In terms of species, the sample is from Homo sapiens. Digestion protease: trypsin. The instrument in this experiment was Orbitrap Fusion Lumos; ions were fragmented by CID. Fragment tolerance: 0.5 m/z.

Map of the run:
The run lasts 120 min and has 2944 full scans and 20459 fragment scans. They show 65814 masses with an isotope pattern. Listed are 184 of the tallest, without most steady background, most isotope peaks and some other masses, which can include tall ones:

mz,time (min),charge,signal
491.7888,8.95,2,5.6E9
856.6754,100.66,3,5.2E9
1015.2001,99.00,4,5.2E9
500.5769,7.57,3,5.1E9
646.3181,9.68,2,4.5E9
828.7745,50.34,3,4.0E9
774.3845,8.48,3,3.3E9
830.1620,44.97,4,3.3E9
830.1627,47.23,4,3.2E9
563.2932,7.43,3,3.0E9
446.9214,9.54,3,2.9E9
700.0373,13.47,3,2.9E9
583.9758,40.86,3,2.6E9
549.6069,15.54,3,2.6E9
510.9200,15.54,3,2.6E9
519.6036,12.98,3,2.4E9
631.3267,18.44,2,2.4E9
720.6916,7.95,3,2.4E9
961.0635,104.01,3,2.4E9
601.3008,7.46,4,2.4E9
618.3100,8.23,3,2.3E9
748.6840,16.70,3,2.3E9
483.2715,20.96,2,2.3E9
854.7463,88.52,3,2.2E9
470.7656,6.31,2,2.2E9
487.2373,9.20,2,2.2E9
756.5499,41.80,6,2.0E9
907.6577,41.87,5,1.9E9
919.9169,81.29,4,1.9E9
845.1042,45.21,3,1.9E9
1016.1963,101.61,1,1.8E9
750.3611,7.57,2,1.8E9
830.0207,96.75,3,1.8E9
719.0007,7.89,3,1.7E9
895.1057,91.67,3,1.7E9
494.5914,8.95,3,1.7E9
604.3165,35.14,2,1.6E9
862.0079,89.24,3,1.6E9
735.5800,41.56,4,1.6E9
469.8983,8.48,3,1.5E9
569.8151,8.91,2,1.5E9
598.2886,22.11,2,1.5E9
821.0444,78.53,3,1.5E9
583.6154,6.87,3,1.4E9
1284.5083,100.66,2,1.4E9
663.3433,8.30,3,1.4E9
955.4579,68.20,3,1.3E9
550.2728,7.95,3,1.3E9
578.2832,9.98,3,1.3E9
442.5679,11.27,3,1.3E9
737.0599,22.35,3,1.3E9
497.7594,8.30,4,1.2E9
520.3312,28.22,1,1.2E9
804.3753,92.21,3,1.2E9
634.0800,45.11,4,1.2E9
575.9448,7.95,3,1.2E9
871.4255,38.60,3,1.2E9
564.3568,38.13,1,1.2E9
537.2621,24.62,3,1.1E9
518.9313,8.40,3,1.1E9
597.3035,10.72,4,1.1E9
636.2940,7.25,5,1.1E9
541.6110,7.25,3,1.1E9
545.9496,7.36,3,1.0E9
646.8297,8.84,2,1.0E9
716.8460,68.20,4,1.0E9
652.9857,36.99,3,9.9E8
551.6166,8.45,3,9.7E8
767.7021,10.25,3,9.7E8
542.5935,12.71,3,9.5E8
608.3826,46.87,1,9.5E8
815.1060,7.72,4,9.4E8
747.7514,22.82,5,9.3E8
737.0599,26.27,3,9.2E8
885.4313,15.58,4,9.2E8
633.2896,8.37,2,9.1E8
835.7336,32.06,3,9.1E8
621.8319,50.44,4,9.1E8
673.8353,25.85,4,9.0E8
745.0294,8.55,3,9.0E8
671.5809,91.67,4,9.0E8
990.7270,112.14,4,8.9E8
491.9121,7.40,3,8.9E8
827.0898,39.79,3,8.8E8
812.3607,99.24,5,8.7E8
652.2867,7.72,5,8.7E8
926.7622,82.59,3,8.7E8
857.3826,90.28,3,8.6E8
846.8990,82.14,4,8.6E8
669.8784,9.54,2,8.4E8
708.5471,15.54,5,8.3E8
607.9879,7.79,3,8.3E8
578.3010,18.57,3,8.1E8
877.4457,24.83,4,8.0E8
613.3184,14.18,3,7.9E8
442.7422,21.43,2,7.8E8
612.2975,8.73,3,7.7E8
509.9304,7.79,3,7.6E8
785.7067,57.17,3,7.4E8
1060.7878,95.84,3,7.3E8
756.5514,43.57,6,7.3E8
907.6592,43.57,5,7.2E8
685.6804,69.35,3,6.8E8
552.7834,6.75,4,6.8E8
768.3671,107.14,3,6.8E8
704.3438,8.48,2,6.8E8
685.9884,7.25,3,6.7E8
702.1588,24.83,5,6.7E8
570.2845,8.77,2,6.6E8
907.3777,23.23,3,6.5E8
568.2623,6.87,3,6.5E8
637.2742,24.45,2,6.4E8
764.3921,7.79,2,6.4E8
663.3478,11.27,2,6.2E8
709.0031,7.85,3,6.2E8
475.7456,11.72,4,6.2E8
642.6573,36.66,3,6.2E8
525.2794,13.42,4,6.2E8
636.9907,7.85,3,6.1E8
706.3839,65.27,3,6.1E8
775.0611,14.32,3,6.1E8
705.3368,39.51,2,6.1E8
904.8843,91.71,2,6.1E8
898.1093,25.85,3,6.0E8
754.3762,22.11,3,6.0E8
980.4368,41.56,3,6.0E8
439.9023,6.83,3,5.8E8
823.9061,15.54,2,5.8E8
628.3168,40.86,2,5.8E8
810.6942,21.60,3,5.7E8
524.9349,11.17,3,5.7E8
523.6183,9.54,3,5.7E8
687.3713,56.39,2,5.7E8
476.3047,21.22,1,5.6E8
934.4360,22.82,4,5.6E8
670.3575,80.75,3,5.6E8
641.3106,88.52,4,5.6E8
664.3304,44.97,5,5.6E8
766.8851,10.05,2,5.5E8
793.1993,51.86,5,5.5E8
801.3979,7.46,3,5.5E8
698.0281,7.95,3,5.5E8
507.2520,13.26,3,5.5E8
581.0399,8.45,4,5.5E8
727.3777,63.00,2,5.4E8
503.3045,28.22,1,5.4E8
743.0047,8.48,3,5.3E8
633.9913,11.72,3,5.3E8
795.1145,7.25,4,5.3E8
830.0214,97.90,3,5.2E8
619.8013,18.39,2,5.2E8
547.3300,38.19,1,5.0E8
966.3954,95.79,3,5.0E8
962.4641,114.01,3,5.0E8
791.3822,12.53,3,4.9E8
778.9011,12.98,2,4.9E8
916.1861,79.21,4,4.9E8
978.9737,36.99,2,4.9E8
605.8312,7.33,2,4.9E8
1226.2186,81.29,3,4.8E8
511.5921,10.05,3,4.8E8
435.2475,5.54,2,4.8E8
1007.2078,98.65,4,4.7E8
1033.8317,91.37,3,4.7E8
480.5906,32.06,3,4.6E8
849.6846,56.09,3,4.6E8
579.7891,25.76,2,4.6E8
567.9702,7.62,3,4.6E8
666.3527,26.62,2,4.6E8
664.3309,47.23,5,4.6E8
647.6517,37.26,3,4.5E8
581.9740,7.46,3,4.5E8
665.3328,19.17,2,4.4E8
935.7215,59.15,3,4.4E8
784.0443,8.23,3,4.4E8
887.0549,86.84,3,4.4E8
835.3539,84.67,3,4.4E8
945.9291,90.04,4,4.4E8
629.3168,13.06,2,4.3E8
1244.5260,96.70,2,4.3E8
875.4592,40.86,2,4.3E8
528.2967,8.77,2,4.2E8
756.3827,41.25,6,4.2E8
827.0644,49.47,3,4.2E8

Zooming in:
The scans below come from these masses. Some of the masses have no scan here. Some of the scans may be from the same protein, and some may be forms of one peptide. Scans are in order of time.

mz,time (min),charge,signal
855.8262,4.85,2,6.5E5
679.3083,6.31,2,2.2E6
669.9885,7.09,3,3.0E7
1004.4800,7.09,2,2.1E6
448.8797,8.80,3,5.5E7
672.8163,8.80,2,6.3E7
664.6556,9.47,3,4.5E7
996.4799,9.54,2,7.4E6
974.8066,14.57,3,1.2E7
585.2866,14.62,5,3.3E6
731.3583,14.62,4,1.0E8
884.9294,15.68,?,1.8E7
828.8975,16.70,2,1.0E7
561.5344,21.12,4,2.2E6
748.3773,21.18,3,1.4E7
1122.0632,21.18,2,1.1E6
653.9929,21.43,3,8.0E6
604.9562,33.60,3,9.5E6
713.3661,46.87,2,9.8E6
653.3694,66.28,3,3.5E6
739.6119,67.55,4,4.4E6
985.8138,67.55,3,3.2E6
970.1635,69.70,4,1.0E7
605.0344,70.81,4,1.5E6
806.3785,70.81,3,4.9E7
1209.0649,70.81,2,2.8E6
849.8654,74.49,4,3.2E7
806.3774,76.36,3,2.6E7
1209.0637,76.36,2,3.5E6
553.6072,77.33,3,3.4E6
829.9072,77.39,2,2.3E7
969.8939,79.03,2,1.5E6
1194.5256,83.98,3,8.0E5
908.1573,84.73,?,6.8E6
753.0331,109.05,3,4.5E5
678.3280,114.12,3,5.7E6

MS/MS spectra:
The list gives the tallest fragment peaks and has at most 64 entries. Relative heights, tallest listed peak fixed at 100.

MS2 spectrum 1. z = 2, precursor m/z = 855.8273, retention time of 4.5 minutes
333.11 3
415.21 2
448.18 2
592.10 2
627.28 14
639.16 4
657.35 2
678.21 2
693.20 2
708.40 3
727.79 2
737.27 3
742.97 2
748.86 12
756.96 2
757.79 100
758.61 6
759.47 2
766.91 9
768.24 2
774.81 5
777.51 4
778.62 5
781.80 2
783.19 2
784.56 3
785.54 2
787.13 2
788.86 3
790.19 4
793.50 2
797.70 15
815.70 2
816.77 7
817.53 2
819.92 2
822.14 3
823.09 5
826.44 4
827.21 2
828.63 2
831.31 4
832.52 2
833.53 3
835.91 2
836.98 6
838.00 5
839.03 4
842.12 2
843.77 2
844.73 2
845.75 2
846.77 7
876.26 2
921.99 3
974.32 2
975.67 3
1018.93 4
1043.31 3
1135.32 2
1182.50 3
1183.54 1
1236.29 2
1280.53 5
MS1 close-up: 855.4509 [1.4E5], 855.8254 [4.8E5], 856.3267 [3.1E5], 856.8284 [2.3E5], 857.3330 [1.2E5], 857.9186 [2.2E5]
Best match: (tmt)-GPAS(ph)DS(ph)ETEDASR
How sure: likely, 70%
Next best: (tmt)-GPAS(ph)DSET(ph)EDASR [long shot, 15%]; another sequence or form [long shot, 15%]
From: Protein IWS1 homolog (IWS1, Q96ST2)
Fragment annotation (first sequence): 1280.53 b(10)-H3PO4, 639.16 b(5)-H3PO4, 333.11 y(3), 737.27 b(5), 448.18 y(4), 974.32 y(8), 678.21 y(6)

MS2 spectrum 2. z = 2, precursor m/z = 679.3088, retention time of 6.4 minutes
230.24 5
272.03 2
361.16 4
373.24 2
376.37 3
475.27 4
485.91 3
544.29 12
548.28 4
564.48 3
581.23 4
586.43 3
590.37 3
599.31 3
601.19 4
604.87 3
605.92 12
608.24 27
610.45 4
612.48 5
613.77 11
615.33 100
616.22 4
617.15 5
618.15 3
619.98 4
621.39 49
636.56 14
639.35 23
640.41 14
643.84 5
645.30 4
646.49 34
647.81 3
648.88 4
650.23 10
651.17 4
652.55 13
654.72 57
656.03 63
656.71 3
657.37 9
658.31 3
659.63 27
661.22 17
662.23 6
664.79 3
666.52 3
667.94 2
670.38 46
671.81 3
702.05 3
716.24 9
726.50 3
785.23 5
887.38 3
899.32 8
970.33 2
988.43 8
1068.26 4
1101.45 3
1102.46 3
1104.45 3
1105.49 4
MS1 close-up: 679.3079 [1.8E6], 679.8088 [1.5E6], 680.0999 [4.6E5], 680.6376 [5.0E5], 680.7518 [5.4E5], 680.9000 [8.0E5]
Best match: (tmt)-MNS(ph)TGGQTPR
How sure: very likely, 95%
From: Protein IWS1 homolog (IWS1, Q96ST2)
Fragment annotation: 615.33 y(6), 670.38 parent-H2O++, 544.29 b(3)-H3PO4, 716.24 y(7), 899.32 y(9)-H3PO4, 988.43 b(8)-H3PO4, 645.30 b(4)-H3PO4, 475.27 b(2), 616.22 y(6) iso1, 361.16 b(1), 887.38 b(7)-H3PO4, 272.03 y(2), 373.24 y(3)

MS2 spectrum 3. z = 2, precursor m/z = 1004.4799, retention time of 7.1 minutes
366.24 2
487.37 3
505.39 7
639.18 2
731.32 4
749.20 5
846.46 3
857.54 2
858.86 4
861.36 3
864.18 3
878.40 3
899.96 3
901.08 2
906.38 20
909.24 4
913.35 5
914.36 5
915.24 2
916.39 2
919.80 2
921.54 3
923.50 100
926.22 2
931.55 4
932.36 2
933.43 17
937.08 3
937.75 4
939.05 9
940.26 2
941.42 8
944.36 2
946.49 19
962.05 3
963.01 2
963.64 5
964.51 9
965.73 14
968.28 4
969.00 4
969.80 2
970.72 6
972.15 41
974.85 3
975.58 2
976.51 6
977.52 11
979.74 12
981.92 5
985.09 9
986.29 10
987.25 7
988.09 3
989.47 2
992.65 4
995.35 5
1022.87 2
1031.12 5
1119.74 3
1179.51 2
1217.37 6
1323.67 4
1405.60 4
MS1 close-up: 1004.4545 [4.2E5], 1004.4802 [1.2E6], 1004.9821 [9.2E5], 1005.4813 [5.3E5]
Best match: (tmt)-QK(tmt)M(ox)DS(ph)DEDEK(tmt)
How sure: very likely, 90%
From: Protein IWS1 homolog (IWS1, Q96ST2)
Fragment annotation: 933.43 y(6)-H3PO4, 977.52 b(4), 505.39 y(2), 749.20 y(4), 731.32 y(4)-H2O, 1405.60 b(8)-H3PO4, 846.46 y(5)-H2O, 864.18 y(5)

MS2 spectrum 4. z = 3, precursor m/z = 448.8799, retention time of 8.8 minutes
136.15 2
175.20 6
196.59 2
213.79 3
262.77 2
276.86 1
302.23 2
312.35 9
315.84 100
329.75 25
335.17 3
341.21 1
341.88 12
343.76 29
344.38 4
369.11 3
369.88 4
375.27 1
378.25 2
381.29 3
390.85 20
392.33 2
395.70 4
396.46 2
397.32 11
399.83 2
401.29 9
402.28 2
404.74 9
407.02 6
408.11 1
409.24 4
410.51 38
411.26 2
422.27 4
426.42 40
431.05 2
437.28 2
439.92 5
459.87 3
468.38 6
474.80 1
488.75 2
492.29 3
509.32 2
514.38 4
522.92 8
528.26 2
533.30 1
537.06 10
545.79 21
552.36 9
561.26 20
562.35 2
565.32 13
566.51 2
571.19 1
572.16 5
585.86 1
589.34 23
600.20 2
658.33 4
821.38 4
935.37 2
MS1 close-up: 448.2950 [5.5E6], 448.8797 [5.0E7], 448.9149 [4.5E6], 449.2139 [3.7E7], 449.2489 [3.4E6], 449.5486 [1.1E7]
Best match: (tmt)-VYS(ph)PYNHR
How sure: near certain, 99%
From: E3 ubiquitin-protein ligase Topors (TOPORS, Q9NS56)
Fragment annotation: 426.42 y(3), 343.76 y(5)++, 329.75 b(4)-H3PO4++, 589.34 y(4), 561.26 b(3)-H3PO4, 537.06 b(7)-H3PO4++, 312.35 y(2), 175.20 y(1), 468.38 b(6)-H3PO4++, 658.33 b(4)-H3PO4, 492.29 b(2), 213.79 y(3)++, 459.87 y(7)-H3PO4++, 378.25 y(6)-H3PO4++, 136.15 imm(Y), 562.35 b(3)-H3PO4 iso1

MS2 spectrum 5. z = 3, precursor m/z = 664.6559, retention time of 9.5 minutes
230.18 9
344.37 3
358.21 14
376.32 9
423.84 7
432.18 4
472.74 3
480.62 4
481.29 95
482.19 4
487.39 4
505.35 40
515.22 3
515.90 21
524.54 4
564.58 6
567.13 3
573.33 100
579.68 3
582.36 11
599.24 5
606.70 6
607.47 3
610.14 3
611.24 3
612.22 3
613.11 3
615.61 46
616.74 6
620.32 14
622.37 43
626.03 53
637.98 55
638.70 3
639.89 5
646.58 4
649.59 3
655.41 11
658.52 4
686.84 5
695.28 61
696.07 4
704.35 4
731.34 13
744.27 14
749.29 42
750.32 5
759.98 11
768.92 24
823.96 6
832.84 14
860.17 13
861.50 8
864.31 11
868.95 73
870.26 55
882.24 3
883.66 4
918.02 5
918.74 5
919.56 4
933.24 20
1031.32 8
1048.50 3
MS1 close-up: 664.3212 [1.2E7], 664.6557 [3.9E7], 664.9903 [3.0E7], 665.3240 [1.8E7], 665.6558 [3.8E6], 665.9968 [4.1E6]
Relative to scan 3, this peptide measures about 16.00 Da lighter. Shared peaks include that scan's y(2), y(4) and y(5).
Best match: (tmt)-QK(tmt)MDS(ph)DEDEK(tmt)
How sure: near certain, 99%
From: Protein IWS1 homolog (IWS1, Q96ST2)
Fragment annotation: 573.33 b(6)-H3PO4++, 481.29 b(4)++, 695.28 b(8)-H3PO4++, 637.98 b(7)-H3PO4++, 622.37 b(6)++, 749.29 y(4), 505.35 y(2), 768.92 y(9)-H3PO4++, 515.90 b(5)-H3PO4++, 744.27 b(8)++, 620.32 y(3), 731.34 y(4)-H2O, 759.98 b(9)-H3PO4++, 864.31 y(5), 376.32 y(1), 1031.32 y(6), 686.84 b(7)++, 750.32 y(4) iso1, 487.39 y(2)-H2O, 1048.50 y(7)-H3PO4

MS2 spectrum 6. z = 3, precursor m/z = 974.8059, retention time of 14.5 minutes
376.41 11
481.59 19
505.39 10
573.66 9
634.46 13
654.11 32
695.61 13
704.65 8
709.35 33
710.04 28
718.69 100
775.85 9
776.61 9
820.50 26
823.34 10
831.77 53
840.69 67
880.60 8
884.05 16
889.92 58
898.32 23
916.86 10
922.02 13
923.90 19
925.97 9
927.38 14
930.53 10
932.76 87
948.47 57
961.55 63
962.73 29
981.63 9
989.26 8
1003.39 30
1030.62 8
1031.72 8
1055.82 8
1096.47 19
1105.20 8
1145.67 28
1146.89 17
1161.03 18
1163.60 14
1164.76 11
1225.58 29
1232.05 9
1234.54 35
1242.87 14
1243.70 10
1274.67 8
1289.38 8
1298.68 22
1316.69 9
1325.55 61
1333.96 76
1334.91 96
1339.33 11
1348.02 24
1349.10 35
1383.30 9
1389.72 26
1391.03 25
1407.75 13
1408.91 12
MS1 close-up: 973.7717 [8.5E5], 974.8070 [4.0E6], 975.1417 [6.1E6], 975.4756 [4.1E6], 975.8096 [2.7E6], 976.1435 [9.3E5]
Relative to scan 5, the neutral mass is about 930.45 Da heavier. Recurring here: scan 5's b(4)++, y(1) and y(2).
Best match: (tmt)-QK(tmt)MDS(ph)DEDEK(tmt)EGEEEK(tmt)
How sure: near certain, 99%
From: Protein IWS1 homolog (IWS1, Q96ST2)
Fragment annotation: 718.69 y(8)++, 932.76 y(12)-H3PO4++, 840.69 y(10)++, 961.55 b(4), 654.11 y(7)++, 1003.39 b(11)-H3PO4++, 962.73 b(4) iso1, 1225.58 b(6)-H2O or b(15)-H3PO4++, 1389.72 b(8)-H3PO4, 820.50 y(5), 898.32 y(11)++, 481.59 b(4)++, 695.61 b(8)-H3PO4++, 634.46 y(3), 376.41 y(1), 505.39 y(2), 981.63 y(12)++, 775.85 y(9)++

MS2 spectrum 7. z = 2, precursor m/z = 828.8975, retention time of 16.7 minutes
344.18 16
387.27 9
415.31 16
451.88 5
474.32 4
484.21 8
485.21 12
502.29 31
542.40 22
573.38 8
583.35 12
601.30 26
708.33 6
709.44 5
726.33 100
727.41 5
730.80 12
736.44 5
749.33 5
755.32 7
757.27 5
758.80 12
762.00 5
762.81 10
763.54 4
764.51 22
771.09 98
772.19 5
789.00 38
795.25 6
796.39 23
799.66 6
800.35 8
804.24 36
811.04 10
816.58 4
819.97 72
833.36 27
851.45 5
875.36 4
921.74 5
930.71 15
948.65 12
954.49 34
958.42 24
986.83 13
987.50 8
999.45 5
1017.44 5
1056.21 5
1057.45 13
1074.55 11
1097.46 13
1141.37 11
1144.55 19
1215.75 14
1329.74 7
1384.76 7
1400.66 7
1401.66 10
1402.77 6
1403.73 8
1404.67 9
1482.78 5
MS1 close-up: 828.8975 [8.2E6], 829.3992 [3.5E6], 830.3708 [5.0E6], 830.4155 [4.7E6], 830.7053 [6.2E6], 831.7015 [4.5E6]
Best match: (tmt)-NASVYS(ph)PSGPVNR
How sure: very likely, 85%
Next best: (tmt)-NASVYSPS(ph)GPVNR [long shot, 10%]
From: E3 ubiquitin-protein ligase Topors (TOPORS, Q9NS56)
Fragment annotation (first sequence): 726.33 y(7), 819.97 parent-H2O++, 502.29 b(3), 833.36 b(6)-H3PO4, 601.30 b(4), 958.42 y(9)-H3PO4, 764.51 b(5), 542.40 y(5), 1144.55 y(11)-H3PO4, 344.18 b(1), 415.31 b(2), 1215.75 y(12)-H3PO4, 1097.46 b(8)-H2O, 1057.45 y(10)-H3PO4, 485.21 y(4) or b(3)-NH3, 583.35 b(4)-H2O, 1074.55 b(9)-H3PO4, 387.27 a(2), 573.38 a(4), 484.21 b(3)-H2O, 1384.76 b(12)-H3PO4, 708.33 y(7)-H2O, 795.25 y(8)-H3PO4, 736.44 a(5), 1482.78 b(12), 727.41 y(7) iso1, 1017.44 b(8)-H3PO4, 875.36 y(8)-H2O, 474.32 a(3)

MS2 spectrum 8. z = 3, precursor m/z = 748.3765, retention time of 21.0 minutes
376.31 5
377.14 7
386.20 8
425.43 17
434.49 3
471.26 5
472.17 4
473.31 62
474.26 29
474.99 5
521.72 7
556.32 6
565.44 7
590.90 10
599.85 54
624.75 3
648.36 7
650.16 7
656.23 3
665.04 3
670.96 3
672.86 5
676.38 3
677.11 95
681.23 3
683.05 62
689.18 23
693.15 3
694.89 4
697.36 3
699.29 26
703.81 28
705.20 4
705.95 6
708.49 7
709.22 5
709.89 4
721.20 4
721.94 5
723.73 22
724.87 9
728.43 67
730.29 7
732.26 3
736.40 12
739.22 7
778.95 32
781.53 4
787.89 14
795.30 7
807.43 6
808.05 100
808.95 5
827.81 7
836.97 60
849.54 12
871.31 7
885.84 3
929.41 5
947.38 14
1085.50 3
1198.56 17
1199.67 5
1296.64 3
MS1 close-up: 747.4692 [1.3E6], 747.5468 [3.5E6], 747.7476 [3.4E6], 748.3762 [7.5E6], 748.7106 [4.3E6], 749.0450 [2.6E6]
Best match: (tmt)-RPGNSTVTSS(ph)PPVT(ph)PK(tmt)
How sure: very likely, 90%
Next best: (tmt)-RPGNSTVTS(ph)SPPVT(ph)PK(tmt) [long shot, 5%]
From: Treslin (TICRR, Q7Z2Z1)
Fragment annotation (first sequence): 473.31 y(2), 836.97 b(14)-H3PO4++, 599.85 b(10)-H3PO4++, 425.43 y(6)-H3PO4++, 1198.56 b(10)-H3PO4, 947.38 y(6), 736.40 y(4)-NH3, 849.54 y(6)-H3PO4, 386.20 b(1), 521.72 b(8)++, 648.36 b(11)-H3PO4++, 565.44 b(9)++, 376.31 y(1), 1199.67 b(10)-H3PO4 iso1, 1296.64 b(10)

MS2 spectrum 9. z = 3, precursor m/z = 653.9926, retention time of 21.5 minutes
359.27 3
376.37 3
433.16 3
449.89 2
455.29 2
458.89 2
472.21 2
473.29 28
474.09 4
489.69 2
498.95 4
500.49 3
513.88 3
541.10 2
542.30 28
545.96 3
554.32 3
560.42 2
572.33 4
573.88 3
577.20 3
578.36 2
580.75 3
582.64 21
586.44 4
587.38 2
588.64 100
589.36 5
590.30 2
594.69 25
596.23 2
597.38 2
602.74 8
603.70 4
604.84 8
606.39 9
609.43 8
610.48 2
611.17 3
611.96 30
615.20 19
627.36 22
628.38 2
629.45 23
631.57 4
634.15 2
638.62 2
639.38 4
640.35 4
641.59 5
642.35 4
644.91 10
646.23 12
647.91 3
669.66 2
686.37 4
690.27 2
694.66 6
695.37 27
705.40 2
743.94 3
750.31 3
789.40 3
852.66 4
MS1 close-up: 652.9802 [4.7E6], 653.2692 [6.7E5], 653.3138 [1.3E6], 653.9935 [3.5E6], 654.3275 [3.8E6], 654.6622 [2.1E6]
Best match: (tmt)-ENS(ph)PVQS(ph)IRSPK(tmt)
How sure: toss-up, 40%
Next best: (tmt)-ENS(ph)PVQSIRS(ph)PK(tmt) [long shot, 35%]; (tmt)-ENSPVQS(ph)IRS(ph)PK(tmt) [long shot, 25%]
From: Treslin (TICRR, Q7Z2Z1)
Fragment annotation (first sequence): 473.29 y(2) or b(2), 542.30 b(3)-H3PO4 or y(3)-H2O, 695.37 b(10)-H3PO4++ or y(10)-H3PO4++, 640.35 b(3), 639.38 b(4)-H3PO4, 743.94 b(11)-H3PO4++, 376.37 y(1), 560.42 y(3)

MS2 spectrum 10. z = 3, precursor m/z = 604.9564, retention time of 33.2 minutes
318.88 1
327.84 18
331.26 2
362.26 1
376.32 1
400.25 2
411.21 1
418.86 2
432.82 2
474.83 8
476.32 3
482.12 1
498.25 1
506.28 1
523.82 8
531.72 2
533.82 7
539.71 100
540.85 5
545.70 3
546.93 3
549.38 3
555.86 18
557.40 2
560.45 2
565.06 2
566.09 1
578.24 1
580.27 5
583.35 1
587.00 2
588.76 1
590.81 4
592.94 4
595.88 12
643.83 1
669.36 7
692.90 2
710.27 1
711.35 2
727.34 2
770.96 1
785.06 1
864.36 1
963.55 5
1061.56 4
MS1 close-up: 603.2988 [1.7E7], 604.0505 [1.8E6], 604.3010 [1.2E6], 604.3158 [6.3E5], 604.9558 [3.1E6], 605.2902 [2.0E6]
Best match: (tmt)-GLSLS(ph)PQS(ph)PPERR
How sure: likely, 70%
Next best: (tmt)-GLS(ph)LSPQS(ph)PPERR [long shot, 25%]
From: Treslin (TICRR, Q7Z2Z1)
Fragment annotation (first sequence): 327.84 y(5)++, 474.83 y(8)-H3PO4++, 523.82 y(8)++, 669.36 b(5)-H3PO4, 1061.56 b(8)-H3PO4, 400.25 b(2)

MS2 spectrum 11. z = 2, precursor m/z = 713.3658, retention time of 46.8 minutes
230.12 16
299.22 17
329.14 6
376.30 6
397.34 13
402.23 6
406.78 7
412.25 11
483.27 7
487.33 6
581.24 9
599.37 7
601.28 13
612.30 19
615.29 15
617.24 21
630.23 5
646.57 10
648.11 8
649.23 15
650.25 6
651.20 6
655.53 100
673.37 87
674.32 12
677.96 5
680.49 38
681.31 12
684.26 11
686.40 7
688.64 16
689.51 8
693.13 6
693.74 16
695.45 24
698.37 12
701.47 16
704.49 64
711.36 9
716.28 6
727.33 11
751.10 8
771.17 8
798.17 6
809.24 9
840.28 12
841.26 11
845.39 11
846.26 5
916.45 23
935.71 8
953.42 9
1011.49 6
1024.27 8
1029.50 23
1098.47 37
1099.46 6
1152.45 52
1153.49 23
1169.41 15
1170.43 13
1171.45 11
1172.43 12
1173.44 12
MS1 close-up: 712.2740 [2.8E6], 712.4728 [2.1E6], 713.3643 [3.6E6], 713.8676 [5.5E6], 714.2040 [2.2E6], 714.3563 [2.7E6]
Best match: (tmt)-S(ph)IAEVSQNLR
How sure: near certain, 99%
From: Treslin (TICRR, Q7Z2Z1)
Fragment annotation: 704.49 parent-H2O++, 916.45 y(8), 1029.50 y(9), 617.24 y(5), 612.30 b(4)-H3PO4, 397.34 b(1), 698.37 y(6)-H2O, 845.39 y(7), 412.25 b(2)-H3PO4, 581.24 b(3), 809.24 b(5), 711.36 b(5)-H3PO4, 1024.27 b(7), 599.37 y(5)-H2O, 483.27 b(3)-H3PO4, 716.28 y(6), 402.23 y(3), 798.17 b(6)-H3PO4, 1011.49 y(9)-H2O, 846.26 y(7) iso1

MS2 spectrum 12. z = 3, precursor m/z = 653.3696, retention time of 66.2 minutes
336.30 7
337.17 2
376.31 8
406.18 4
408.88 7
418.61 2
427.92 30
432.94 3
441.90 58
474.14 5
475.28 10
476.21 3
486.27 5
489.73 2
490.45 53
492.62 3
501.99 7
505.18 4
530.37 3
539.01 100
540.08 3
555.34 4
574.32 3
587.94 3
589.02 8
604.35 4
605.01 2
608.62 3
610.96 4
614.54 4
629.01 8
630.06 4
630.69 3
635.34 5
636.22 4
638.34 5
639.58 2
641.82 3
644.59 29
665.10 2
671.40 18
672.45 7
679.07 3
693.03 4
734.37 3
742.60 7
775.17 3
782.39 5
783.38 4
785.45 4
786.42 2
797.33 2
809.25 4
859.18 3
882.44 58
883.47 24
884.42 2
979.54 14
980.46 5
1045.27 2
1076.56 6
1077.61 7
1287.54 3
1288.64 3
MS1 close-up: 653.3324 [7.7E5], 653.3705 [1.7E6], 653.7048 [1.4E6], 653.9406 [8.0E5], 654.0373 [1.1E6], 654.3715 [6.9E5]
Best match: (tmt)-EDEIS(-h2o)PPPPNPVVK(tmt)
How sure: toss-up, 45%
Next best: (tmt)-EDE(-h2o)ISPPPPNPVVK(tmt) [long shot, 15%]; (tmt)-ED(-h2o)EISPPPPNPVVK(tmt) [long shot, 15%]; (tmt)-E(-h2o)DEISPPPPNPVVK(tmt) [long shot, 10%]
From: cAMP-dependent protein kinase type I-alpha regulatory subunit (PRKAR1A, P10644)
Fragment annotation (first sequence): 539.01 y(8)++ or b(8)++, 882.44 y(6) or b(6), 441.90 y(6)++ or b(6)++, 490.45 y(7)++ or b(7)++, 644.59 b(10)++, 671.40 y(4), 979.54 y(7) or b(7), 475.28 y(2), 376.31 y(1), 672.45 y(4) iso1, 474.14 b(2), 574.32 y(3), 476.21 y(2) iso1, 1288.64 b(10) iso1, 1287.54 b(10)

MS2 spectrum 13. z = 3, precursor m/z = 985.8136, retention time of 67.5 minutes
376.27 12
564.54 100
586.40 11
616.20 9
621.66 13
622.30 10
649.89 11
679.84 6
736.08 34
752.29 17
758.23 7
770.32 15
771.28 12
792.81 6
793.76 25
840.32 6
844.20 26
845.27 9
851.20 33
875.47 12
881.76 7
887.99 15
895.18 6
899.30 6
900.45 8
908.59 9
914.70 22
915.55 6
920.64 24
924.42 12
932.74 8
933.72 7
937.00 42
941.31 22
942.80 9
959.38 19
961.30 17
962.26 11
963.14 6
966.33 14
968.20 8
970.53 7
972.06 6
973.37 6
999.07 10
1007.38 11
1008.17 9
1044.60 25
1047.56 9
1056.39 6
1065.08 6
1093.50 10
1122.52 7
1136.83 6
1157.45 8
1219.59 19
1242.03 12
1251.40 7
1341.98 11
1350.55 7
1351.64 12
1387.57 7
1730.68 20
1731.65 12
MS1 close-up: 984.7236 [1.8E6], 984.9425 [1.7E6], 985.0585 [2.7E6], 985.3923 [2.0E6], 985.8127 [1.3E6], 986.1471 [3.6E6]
Best match: (tmt)-QEEIDES(ph)DDDLDDK(tmt)PSPIK(tmt)
How sure: near certain, 99%
From: Arf-GAP with SH3 domain, ANK repeat and PH domain-containing protein 1 (ASAP1, Q9ULH1)
Fragment annotation: 564.54 y(6)++, 736.08 y(9)++, 851.20 y(11)++, 844.20 b(5), 793.76 y(10)++, 1044.60 b(14)-H3PO4++, 914.70 b(13)++, 1730.68 b(13)-H3PO4, 752.29 y(5)-H2O, 770.32 y(5), 621.66 y(7)++, 376.27 y(1), 1731.65 b(13)-H3PO4 iso1, 586.40 y(3), 1007.38 y(14)-H3PO4++, 1093.50 b(14)++, 1047.56 y(14)-H2O++, 942.80 y(13)-H3PO4++, 908.59 y(12)++, 845.27 b(5) iso1, 616.20 b(3), 1157.45 b(8)-H3PO4, 1387.57 b(10)-H3PO4, 1122.52 b(7)-H2O, 899.30 y(12)-H2O++, 1136.83 b(16)-H3PO4++, 973.37 b(6), 1065.08 y(15)-H3PO4++, 1056.39 y(14)++

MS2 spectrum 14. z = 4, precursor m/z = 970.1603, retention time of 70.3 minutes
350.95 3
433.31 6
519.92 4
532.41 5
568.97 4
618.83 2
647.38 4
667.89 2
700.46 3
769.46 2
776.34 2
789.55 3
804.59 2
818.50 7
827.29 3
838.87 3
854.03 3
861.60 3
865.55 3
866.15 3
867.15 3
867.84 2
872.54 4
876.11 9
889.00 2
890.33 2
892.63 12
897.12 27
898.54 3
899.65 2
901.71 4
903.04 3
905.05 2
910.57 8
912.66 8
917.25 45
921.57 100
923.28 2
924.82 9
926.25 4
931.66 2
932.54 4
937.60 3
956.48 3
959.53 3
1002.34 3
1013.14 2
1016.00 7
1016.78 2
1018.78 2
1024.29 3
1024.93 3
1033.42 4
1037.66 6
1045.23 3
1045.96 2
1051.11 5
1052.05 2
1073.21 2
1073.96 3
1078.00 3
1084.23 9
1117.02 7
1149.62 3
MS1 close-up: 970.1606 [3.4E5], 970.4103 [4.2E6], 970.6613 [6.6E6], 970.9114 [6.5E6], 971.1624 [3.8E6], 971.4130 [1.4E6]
Best match: (tmt)-K(tmt)LPGS(ph)DS(ph)ENEELLNGHAS(ph)DS(ph)ENEDVGK(tmt)
How sure: very likely, 90%
From: Protein IWS1 homolog (IWS1, Q96ST2)
Fragment annotation: 924.82 y(14)++, 910.57 b(12)-H3PO4++, 1016.00 b(13)++, 818.50 y(13)-H3PO4++, 433.31 y(2), 1037.66 y(16)++, 532.41 y(3), 647.38 y(4), 519.92 b(6)-H3PO4++, 1024.29 b(14)-H3PO4++, 700.46 b(2), 667.89 b(8)-H3PO4++, 776.34 y(5)

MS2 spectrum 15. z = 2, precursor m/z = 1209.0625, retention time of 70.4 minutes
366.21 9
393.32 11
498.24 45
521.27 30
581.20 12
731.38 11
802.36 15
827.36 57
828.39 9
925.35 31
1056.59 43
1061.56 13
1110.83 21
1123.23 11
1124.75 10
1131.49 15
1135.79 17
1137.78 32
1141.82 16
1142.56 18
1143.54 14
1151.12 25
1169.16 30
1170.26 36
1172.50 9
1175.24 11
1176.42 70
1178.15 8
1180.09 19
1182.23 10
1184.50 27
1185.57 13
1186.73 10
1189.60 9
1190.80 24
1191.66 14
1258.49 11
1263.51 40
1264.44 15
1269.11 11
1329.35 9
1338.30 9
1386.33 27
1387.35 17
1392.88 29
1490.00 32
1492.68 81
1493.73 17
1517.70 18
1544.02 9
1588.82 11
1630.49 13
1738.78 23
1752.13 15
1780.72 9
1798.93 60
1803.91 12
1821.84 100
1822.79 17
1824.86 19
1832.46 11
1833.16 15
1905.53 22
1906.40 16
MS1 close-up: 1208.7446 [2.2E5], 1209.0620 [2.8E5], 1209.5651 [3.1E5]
Best match: (tmt)-YQPLASTASDNDFVT(ph)PEPR
How sure: near certain, 99%
From: Condensin complex subunit 1 (NCAPD2, Q15021)
Fragment annotation: 1821.84 b(15)-H3PO4, 1492.68 b(12), 1798.93 y(17)-H3PO4, 827.36 y(7)-H3PO4, 498.24 y(4), 1056.59 y(9)-H3PO4, 1263.51 b(10), 925.35 y(7), 521.27 b(2), 1738.78 b(14), 1517.70 y(14)-H3PO4, 1822.79 b(15)-H3PO4 iso1, 1493.73 b(12) iso1, 802.36 b(5), 1264.44 b(10) iso1, 1131.49 b(9)-NH3, 1061.56 b(8), 581.20 y(5)-H3PO4, 393.32 b(1), 1258.49 y(11)-H3PO4, 731.38 b(4), 1588.82 y(15)-H3PO4, 828.39 y(7)-H3PO4 iso1

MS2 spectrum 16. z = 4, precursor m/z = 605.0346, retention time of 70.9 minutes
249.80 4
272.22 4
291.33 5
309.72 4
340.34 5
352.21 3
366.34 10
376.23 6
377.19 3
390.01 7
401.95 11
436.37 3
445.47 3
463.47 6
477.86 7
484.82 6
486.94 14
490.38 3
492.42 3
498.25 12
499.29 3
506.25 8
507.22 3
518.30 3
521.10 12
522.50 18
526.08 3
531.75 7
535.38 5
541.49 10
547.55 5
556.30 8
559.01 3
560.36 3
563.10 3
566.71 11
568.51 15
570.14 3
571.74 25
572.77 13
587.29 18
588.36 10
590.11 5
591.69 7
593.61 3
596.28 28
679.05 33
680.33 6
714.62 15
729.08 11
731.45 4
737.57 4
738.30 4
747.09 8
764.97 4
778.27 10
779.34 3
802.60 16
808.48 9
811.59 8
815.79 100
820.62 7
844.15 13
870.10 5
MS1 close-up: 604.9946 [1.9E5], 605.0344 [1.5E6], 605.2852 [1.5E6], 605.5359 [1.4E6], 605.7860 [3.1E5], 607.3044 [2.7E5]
The same neutral mass as scan 15, at another charge and at about the same time. The peaks in common include that scan's b(2), b(4), b(5) and y(4).
Best match: (tmt)-YQPLASTASDNDFVT(ph)PEPR
How sure: near certain, 99%
From: Condensin complex subunit 1 (NCAPD2, Q15021)
Fragment annotation: 679.05 y(5) or y(11)++, 802.60 b(5), 714.62 y(12)++, 844.15 y(15)++, 498.25 y(4), 521.10 b(2), 366.34 b(4)++, 778.27 y(6), 808.48 y(14)++, 747.09 b(12)++, 811.59 b(13)-H2O++, 731.45 b(4), 272.22 y(2), 779.34 y(6) iso1, 499.29 y(4) iso1

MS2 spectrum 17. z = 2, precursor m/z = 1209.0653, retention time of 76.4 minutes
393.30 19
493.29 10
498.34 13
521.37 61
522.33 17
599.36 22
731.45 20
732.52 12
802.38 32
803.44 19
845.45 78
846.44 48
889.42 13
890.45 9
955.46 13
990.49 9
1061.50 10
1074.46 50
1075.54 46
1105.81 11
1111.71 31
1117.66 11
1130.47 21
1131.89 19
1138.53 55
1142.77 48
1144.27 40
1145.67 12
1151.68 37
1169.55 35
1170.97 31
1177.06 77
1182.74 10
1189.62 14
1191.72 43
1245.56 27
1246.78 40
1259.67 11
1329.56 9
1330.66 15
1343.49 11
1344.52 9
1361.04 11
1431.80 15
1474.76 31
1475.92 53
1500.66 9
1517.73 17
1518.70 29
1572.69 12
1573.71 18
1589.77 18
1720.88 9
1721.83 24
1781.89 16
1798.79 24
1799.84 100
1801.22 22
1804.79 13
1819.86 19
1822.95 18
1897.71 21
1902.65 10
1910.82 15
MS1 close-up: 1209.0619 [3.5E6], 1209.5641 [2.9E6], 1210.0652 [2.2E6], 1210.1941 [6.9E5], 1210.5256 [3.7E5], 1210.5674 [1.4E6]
Same precursor as scan 15, but 6 min later. A modification may sit on another residue here, which would move the fragments between the two sites. Shared peaks include that scan's b(1), b(2), b(4), b(5), b(8) and y(4).
Best match: (tmt)-YQPLASTAS(ph)DNDFVTPEPR
How sure: very likely, 85%
Next best: (tmt)-YQPLAST(ph)ASDNDFVTPEPR [long shot, 10%]
From: Condensin complex subunit 1 (NCAPD2, Q15021)
Fragment annotation (first sequence): 1799.84 y(16), 845.45 y(7), 521.37 b(2), 1074.46 y(9), 846.44 y(7) iso1, 802.38 b(5), 1474.76 b(12)-H3PO4, 1245.56 b(10)-H3PO4, 1798.79 y(17)-H3PO4, 599.36 y(5), 1130.47 b(9)-H3PO4, 731.45 b(4), 803.44 b(5) iso1, 393.30 b(1), 1517.73 y(14)-H3PO4, 522.33 b(2) iso1, 1781.89 y(16)-H2O, 1189.62 y(10), 498.34 y(4), 889.42 b(6), 732.52 b(4) iso1, 1572.69 b(12), 1343.49 b(10), 493.29 a(2), 1061.50 b(8), 1720.88 b(14)-H3PO4, 1329.56 y(12)-H3PO4, 1344.52 b(10) iso1, 990.49 b(7)

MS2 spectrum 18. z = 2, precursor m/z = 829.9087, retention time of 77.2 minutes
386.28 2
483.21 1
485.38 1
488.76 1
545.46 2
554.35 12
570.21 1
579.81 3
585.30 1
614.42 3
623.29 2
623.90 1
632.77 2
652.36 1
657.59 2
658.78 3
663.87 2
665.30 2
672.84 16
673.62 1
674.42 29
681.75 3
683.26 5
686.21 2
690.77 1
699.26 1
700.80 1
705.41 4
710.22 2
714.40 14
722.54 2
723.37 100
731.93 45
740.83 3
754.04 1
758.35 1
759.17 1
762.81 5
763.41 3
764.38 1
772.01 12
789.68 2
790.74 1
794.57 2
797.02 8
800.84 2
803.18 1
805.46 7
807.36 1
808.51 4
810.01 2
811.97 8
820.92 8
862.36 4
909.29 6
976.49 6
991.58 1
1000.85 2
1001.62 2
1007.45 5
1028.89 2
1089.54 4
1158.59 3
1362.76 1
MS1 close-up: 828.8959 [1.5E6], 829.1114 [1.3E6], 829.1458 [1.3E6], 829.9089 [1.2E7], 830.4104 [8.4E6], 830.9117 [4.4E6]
Best match: (tmt)-RVS(ph)PLNLS(ph)SVTP
How sure: toss-up, 60%
Next best: (tmt)-RVS(ph)PLNLSS(ph)VTP [long shot, 20%]; (tmt)-RVS(ph)PLNLSSVT(ph)P [long shot, 20%]
From: Cell division cycle protein 23 homolog (CDC23, Q9UJX2)
Fragment annotation (first sequence): 723.37 b(11)-H3PO4++, 672.84 b(10)-H3PO4++, 554.35 b(3)-H3PO4, 820.92 parent-H2O++, 976.49 b(6), 683.26 y(6), 1007.45 y(9), 1089.54 b(7), 862.36 b(5), 579.81 b(8)-H3PO4++, 1158.59 b(8)-H3PO4, 665.30 y(6)-H2O, 623.29 b(9)-H3PO4++, 386.28 b(1), 585.30 y(6)-H3PO4, 764.38 b(5)-H3PO4, 570.21 y(5), 991.58 b(7)-H3PO4, 699.26 y(7)-H3PO4

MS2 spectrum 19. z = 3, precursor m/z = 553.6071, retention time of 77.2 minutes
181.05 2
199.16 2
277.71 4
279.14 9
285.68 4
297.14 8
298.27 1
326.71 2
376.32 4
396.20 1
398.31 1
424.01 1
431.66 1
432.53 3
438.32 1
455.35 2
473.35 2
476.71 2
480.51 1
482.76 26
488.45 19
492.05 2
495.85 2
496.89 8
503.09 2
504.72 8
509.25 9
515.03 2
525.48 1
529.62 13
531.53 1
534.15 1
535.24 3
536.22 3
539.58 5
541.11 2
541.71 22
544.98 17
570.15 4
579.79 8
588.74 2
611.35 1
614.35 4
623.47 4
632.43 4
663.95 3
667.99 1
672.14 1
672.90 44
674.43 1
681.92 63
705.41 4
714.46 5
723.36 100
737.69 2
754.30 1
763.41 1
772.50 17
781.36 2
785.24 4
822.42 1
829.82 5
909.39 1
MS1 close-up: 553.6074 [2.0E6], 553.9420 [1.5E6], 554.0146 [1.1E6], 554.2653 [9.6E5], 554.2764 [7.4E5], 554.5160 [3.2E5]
Best match: (tmt)-RVS(ph)PLNLSSVT(ph)P
How sure: likely, 70%
Next best: (tmt)-RVS(ph)PLNLSS(ph)VTP [long shot, 15%]; (tmt)-RVS(ph)PLNLS(ph)SVTP [long shot, 10%]
From: Cell division cycle protein 23 homolog (CDC23, Q9UJX2)
Fragment annotation (first sequence): 723.36 b(11)-H3PO4++, 681.92 b(10)++, 672.90 b(10)-H2O++, 772.50 b(11)++, 279.14 y(2)-H2O, 579.79 b(8)-H2O++, 297.14 y(2), 277.71 b(3)-H3PO4++, 570.15 y(5), 632.43 b(9)++, 588.74 b(8)++

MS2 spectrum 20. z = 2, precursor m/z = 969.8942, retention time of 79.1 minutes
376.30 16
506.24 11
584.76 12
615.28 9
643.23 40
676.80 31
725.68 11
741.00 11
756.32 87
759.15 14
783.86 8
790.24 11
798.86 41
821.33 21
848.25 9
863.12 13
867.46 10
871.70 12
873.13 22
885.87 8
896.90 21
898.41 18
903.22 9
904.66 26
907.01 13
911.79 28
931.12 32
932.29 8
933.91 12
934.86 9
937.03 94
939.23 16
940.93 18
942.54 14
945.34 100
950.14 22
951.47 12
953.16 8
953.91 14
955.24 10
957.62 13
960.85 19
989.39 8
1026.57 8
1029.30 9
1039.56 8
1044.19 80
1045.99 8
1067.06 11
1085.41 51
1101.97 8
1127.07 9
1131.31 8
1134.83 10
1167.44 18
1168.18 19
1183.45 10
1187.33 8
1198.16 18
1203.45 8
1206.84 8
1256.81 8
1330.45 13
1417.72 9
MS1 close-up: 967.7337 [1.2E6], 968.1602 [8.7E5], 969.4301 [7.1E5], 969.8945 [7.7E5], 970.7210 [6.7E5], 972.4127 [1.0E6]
Best match: no peptide assigned

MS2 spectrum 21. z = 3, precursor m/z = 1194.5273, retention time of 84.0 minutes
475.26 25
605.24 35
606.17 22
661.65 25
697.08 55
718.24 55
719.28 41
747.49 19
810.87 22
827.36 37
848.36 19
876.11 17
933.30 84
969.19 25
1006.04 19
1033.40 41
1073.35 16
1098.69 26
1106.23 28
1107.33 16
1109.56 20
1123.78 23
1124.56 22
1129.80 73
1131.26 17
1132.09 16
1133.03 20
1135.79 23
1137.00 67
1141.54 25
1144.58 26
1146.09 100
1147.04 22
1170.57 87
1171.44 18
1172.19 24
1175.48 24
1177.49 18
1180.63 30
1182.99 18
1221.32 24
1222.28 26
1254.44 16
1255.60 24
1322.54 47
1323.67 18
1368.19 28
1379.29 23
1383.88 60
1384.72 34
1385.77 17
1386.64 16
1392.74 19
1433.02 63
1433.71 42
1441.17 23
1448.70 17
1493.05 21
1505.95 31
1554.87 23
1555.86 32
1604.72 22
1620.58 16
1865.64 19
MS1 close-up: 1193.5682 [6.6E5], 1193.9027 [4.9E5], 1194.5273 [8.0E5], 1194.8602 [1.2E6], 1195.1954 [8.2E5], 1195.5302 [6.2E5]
Best match: not identified

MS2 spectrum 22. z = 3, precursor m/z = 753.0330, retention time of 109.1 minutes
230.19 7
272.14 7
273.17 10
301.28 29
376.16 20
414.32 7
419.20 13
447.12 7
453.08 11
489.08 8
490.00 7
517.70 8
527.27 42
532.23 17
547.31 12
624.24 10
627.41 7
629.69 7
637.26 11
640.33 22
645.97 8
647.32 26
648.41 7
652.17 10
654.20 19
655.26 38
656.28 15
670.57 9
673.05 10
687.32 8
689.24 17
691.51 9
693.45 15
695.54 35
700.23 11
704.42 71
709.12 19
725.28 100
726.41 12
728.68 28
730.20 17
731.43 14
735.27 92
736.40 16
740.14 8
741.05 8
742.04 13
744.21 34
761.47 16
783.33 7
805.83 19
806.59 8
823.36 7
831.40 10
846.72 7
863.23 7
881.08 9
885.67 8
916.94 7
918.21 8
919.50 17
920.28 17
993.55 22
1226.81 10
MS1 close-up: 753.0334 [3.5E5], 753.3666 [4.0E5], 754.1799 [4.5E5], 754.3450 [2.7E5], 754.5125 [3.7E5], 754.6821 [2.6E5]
Best match: (tmt)-IEESITEDLS(ph)LADLM(ox)PR
How sure: toss-up, 45%
Next best: (tmt)-IEESIT(ph)EDLSLADLM(ox)PR [long shot, 25%]; (tmt)-IEES(ph)ITEDLSLADLM(ox)PR [long shot, 20%]
From: Exosome RNA helicase MTR4 (MTREX, P42285)
Fragment annotation (first sequence): 728.68 y(12)++, 647.32 y(5), 805.83 b(12)++, 532.23 y(4), 761.47 b(11)-H2O++, 419.20 y(3), 831.40 y(7), 648.41 y(5) iso1, 272.14 y(2), 783.33 b(5)-H2O, 629.69 y(11)-H3PO4++

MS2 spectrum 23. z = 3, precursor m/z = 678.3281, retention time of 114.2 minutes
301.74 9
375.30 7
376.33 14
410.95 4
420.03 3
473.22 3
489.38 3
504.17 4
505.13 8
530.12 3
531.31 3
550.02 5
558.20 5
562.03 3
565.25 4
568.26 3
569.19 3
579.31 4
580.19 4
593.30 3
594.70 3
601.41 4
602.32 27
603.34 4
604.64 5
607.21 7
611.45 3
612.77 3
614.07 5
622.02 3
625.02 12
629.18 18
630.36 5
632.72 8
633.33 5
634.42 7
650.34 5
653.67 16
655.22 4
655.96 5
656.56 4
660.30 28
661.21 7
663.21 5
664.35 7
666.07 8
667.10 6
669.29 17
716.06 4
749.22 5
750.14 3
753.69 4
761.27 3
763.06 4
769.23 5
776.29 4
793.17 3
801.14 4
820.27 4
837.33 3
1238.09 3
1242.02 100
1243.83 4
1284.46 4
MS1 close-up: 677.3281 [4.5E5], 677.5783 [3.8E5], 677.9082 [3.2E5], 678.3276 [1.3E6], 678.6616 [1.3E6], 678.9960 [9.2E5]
Best match: (ac)-ADLS(ph)FIEDTVAFPEK(tmt)
How sure: near certain, 98%
From: Carbonic anhydrase-related protein (CA8, P35219)
Fragment annotation: 602.32 y(3), 376.33 y(1), 301.74 y(3)++, 632.72 y(9)++, 505.13 y(2), 607.21 b(10)++, 749.22 y(4), 769.23 b(6), 1284.46 b(11), 603.34 y(3) iso1, 568.26 y(8)++, 750.14 y(4) iso1

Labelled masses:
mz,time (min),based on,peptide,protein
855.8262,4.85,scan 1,(tmt)-GPAS(ph)DS(ph)ETEDASR (site uncertain),IWS1
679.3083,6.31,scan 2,(tmt)-MNS(ph)TGGQTPR,IWS1
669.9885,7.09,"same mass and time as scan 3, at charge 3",(tmt)-QK(tmt)M(ox)DS(ph)DEDEK(tmt),IWS1
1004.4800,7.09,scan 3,(tmt)-QK(tmt)M(ox)DS(ph)DEDEK(tmt),IWS1
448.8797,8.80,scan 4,(tmt)-VYS(ph)PYNHR,TOPORS
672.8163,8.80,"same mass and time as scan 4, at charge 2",(tmt)-VYS(ph)PYNHR,TOPORS
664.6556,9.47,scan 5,(tmt)-QK(tmt)MDS(ph)DEDEK(tmt),IWS1
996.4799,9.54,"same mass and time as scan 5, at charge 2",(tmt)-QK(tmt)MDS(ph)DEDEK(tmt),IWS1
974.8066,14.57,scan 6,(tmt)-QK(tmt)MDS(ph)DEDEK(tmt)EGEEEK(tmt),IWS1
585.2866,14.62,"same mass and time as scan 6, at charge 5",(tmt)-QK(tmt)MDS(ph)DEDEK(tmt)EGEEEK(tmt),IWS1
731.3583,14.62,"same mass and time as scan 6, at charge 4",(tmt)-QK(tmt)MDS(ph)DEDEK(tmt)EGEEEK(tmt),IWS1
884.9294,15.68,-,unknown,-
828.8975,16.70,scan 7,(tmt)-NASVYS(ph)PSGPVNR (site uncertain),TOPORS
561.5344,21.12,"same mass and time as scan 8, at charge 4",(tmt)-RPGNSTVTSS(ph)PPVT(ph)PK(tmt) (site uncertain),TICRR
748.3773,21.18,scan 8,(tmt)-RPGNSTVTSS(ph)PPVT(ph)PK(tmt) (site uncertain),TICRR
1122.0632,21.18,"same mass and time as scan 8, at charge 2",(tmt)-RPGNSTVTSS(ph)PPVT(ph)PK(tmt) (site uncertain),TICRR
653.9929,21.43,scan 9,(tmt)-ENS(ph)PVQS(ph)IRSPK(tmt) (site uncertain),TICRR
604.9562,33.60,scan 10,(tmt)-GLSLS(ph)PQS(ph)PPERR (site uncertain),TICRR
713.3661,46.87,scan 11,(tmt)-S(ph)IAEVSQNLR,TICRR
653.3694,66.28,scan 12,(tmt)-EDEIS(-h2o)PPPPNPVVK(tmt) (site uncertain),PRKAR1A
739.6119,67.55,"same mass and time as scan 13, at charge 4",(tmt)-QEEIDES(ph)DDDLDDK(tmt)PSPIK(tmt),ASAP1
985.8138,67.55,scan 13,(tmt)-QEEIDES(ph)DDDLDDK(tmt)PSPIK(tmt),ASAP1
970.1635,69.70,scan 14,(tmt)-K(tmt)LPGS(ph)DS(ph)ENEELLNGHAS(ph)DS(ph)ENEDVGK(tmt),IWS1
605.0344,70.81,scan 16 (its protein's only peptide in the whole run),(tmt)-YQPLASTASDNDFVT(ph)PEPR,NCAPD2 (rests on one peptide)
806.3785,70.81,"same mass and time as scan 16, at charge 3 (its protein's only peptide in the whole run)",(tmt)-YQPLASTASDNDFVT(ph)PEPR,NCAPD2 (rests on one peptide)
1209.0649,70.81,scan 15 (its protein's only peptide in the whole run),(tmt)-YQPLASTASDNDFVT(ph)PEPR,NCAPD2 (rests on one peptide)
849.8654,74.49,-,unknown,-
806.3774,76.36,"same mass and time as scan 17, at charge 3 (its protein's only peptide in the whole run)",(tmt)-YQPLASTAS(ph)DNDFVTPEPR (site uncertain),NCAPD2 (rests on one peptide)
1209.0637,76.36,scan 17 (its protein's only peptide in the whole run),(tmt)-YQPLASTAS(ph)DNDFVTPEPR (site uncertain),NCAPD2 (rests on one peptide)
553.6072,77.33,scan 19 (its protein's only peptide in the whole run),(tmt)-RVS(ph)PLNLSSVT(ph)P (site uncertain),CDC23 (rests on one peptide)
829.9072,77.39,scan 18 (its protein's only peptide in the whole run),(tmt)-RVS(ph)PLNLS(ph)SVTP (site uncertain),CDC23 (rests on one peptide)
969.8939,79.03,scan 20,unknown,-
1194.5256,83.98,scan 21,unknown,-
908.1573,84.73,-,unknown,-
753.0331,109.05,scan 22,(tmt)-IEESITEDLS(ph)LADLM(ox)PR (site uncertain),MTREX
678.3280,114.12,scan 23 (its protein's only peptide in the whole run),(ac)-ADLS(ph)FIEDTVAFPEK(tmt),CA8 (rests on one peptide)

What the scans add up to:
- Scans 1, 2, 3, 5, 6 and 14: 5 peptides of Protein IWS1 homolog (IWS1, Q96ST2). These scans cover residues 127-153, 310-322, 373-388 and 718-727 of its 819 residues.
- Scans 4 and 7: 2 peptides of E3 ubiquitin-protein ligase Topors (TOPORS, Q9NS56). These scans cover residues 189-201 and 583-590 of its 1045 residues.
- Scans 8, 9, 10 and 11: 4 peptides of Treslin (TICRR, Q7Z2Z1). These scans cover residues 865-874, 1055-1066, 1294-1309 and 1426-1438 of its 1910 residues.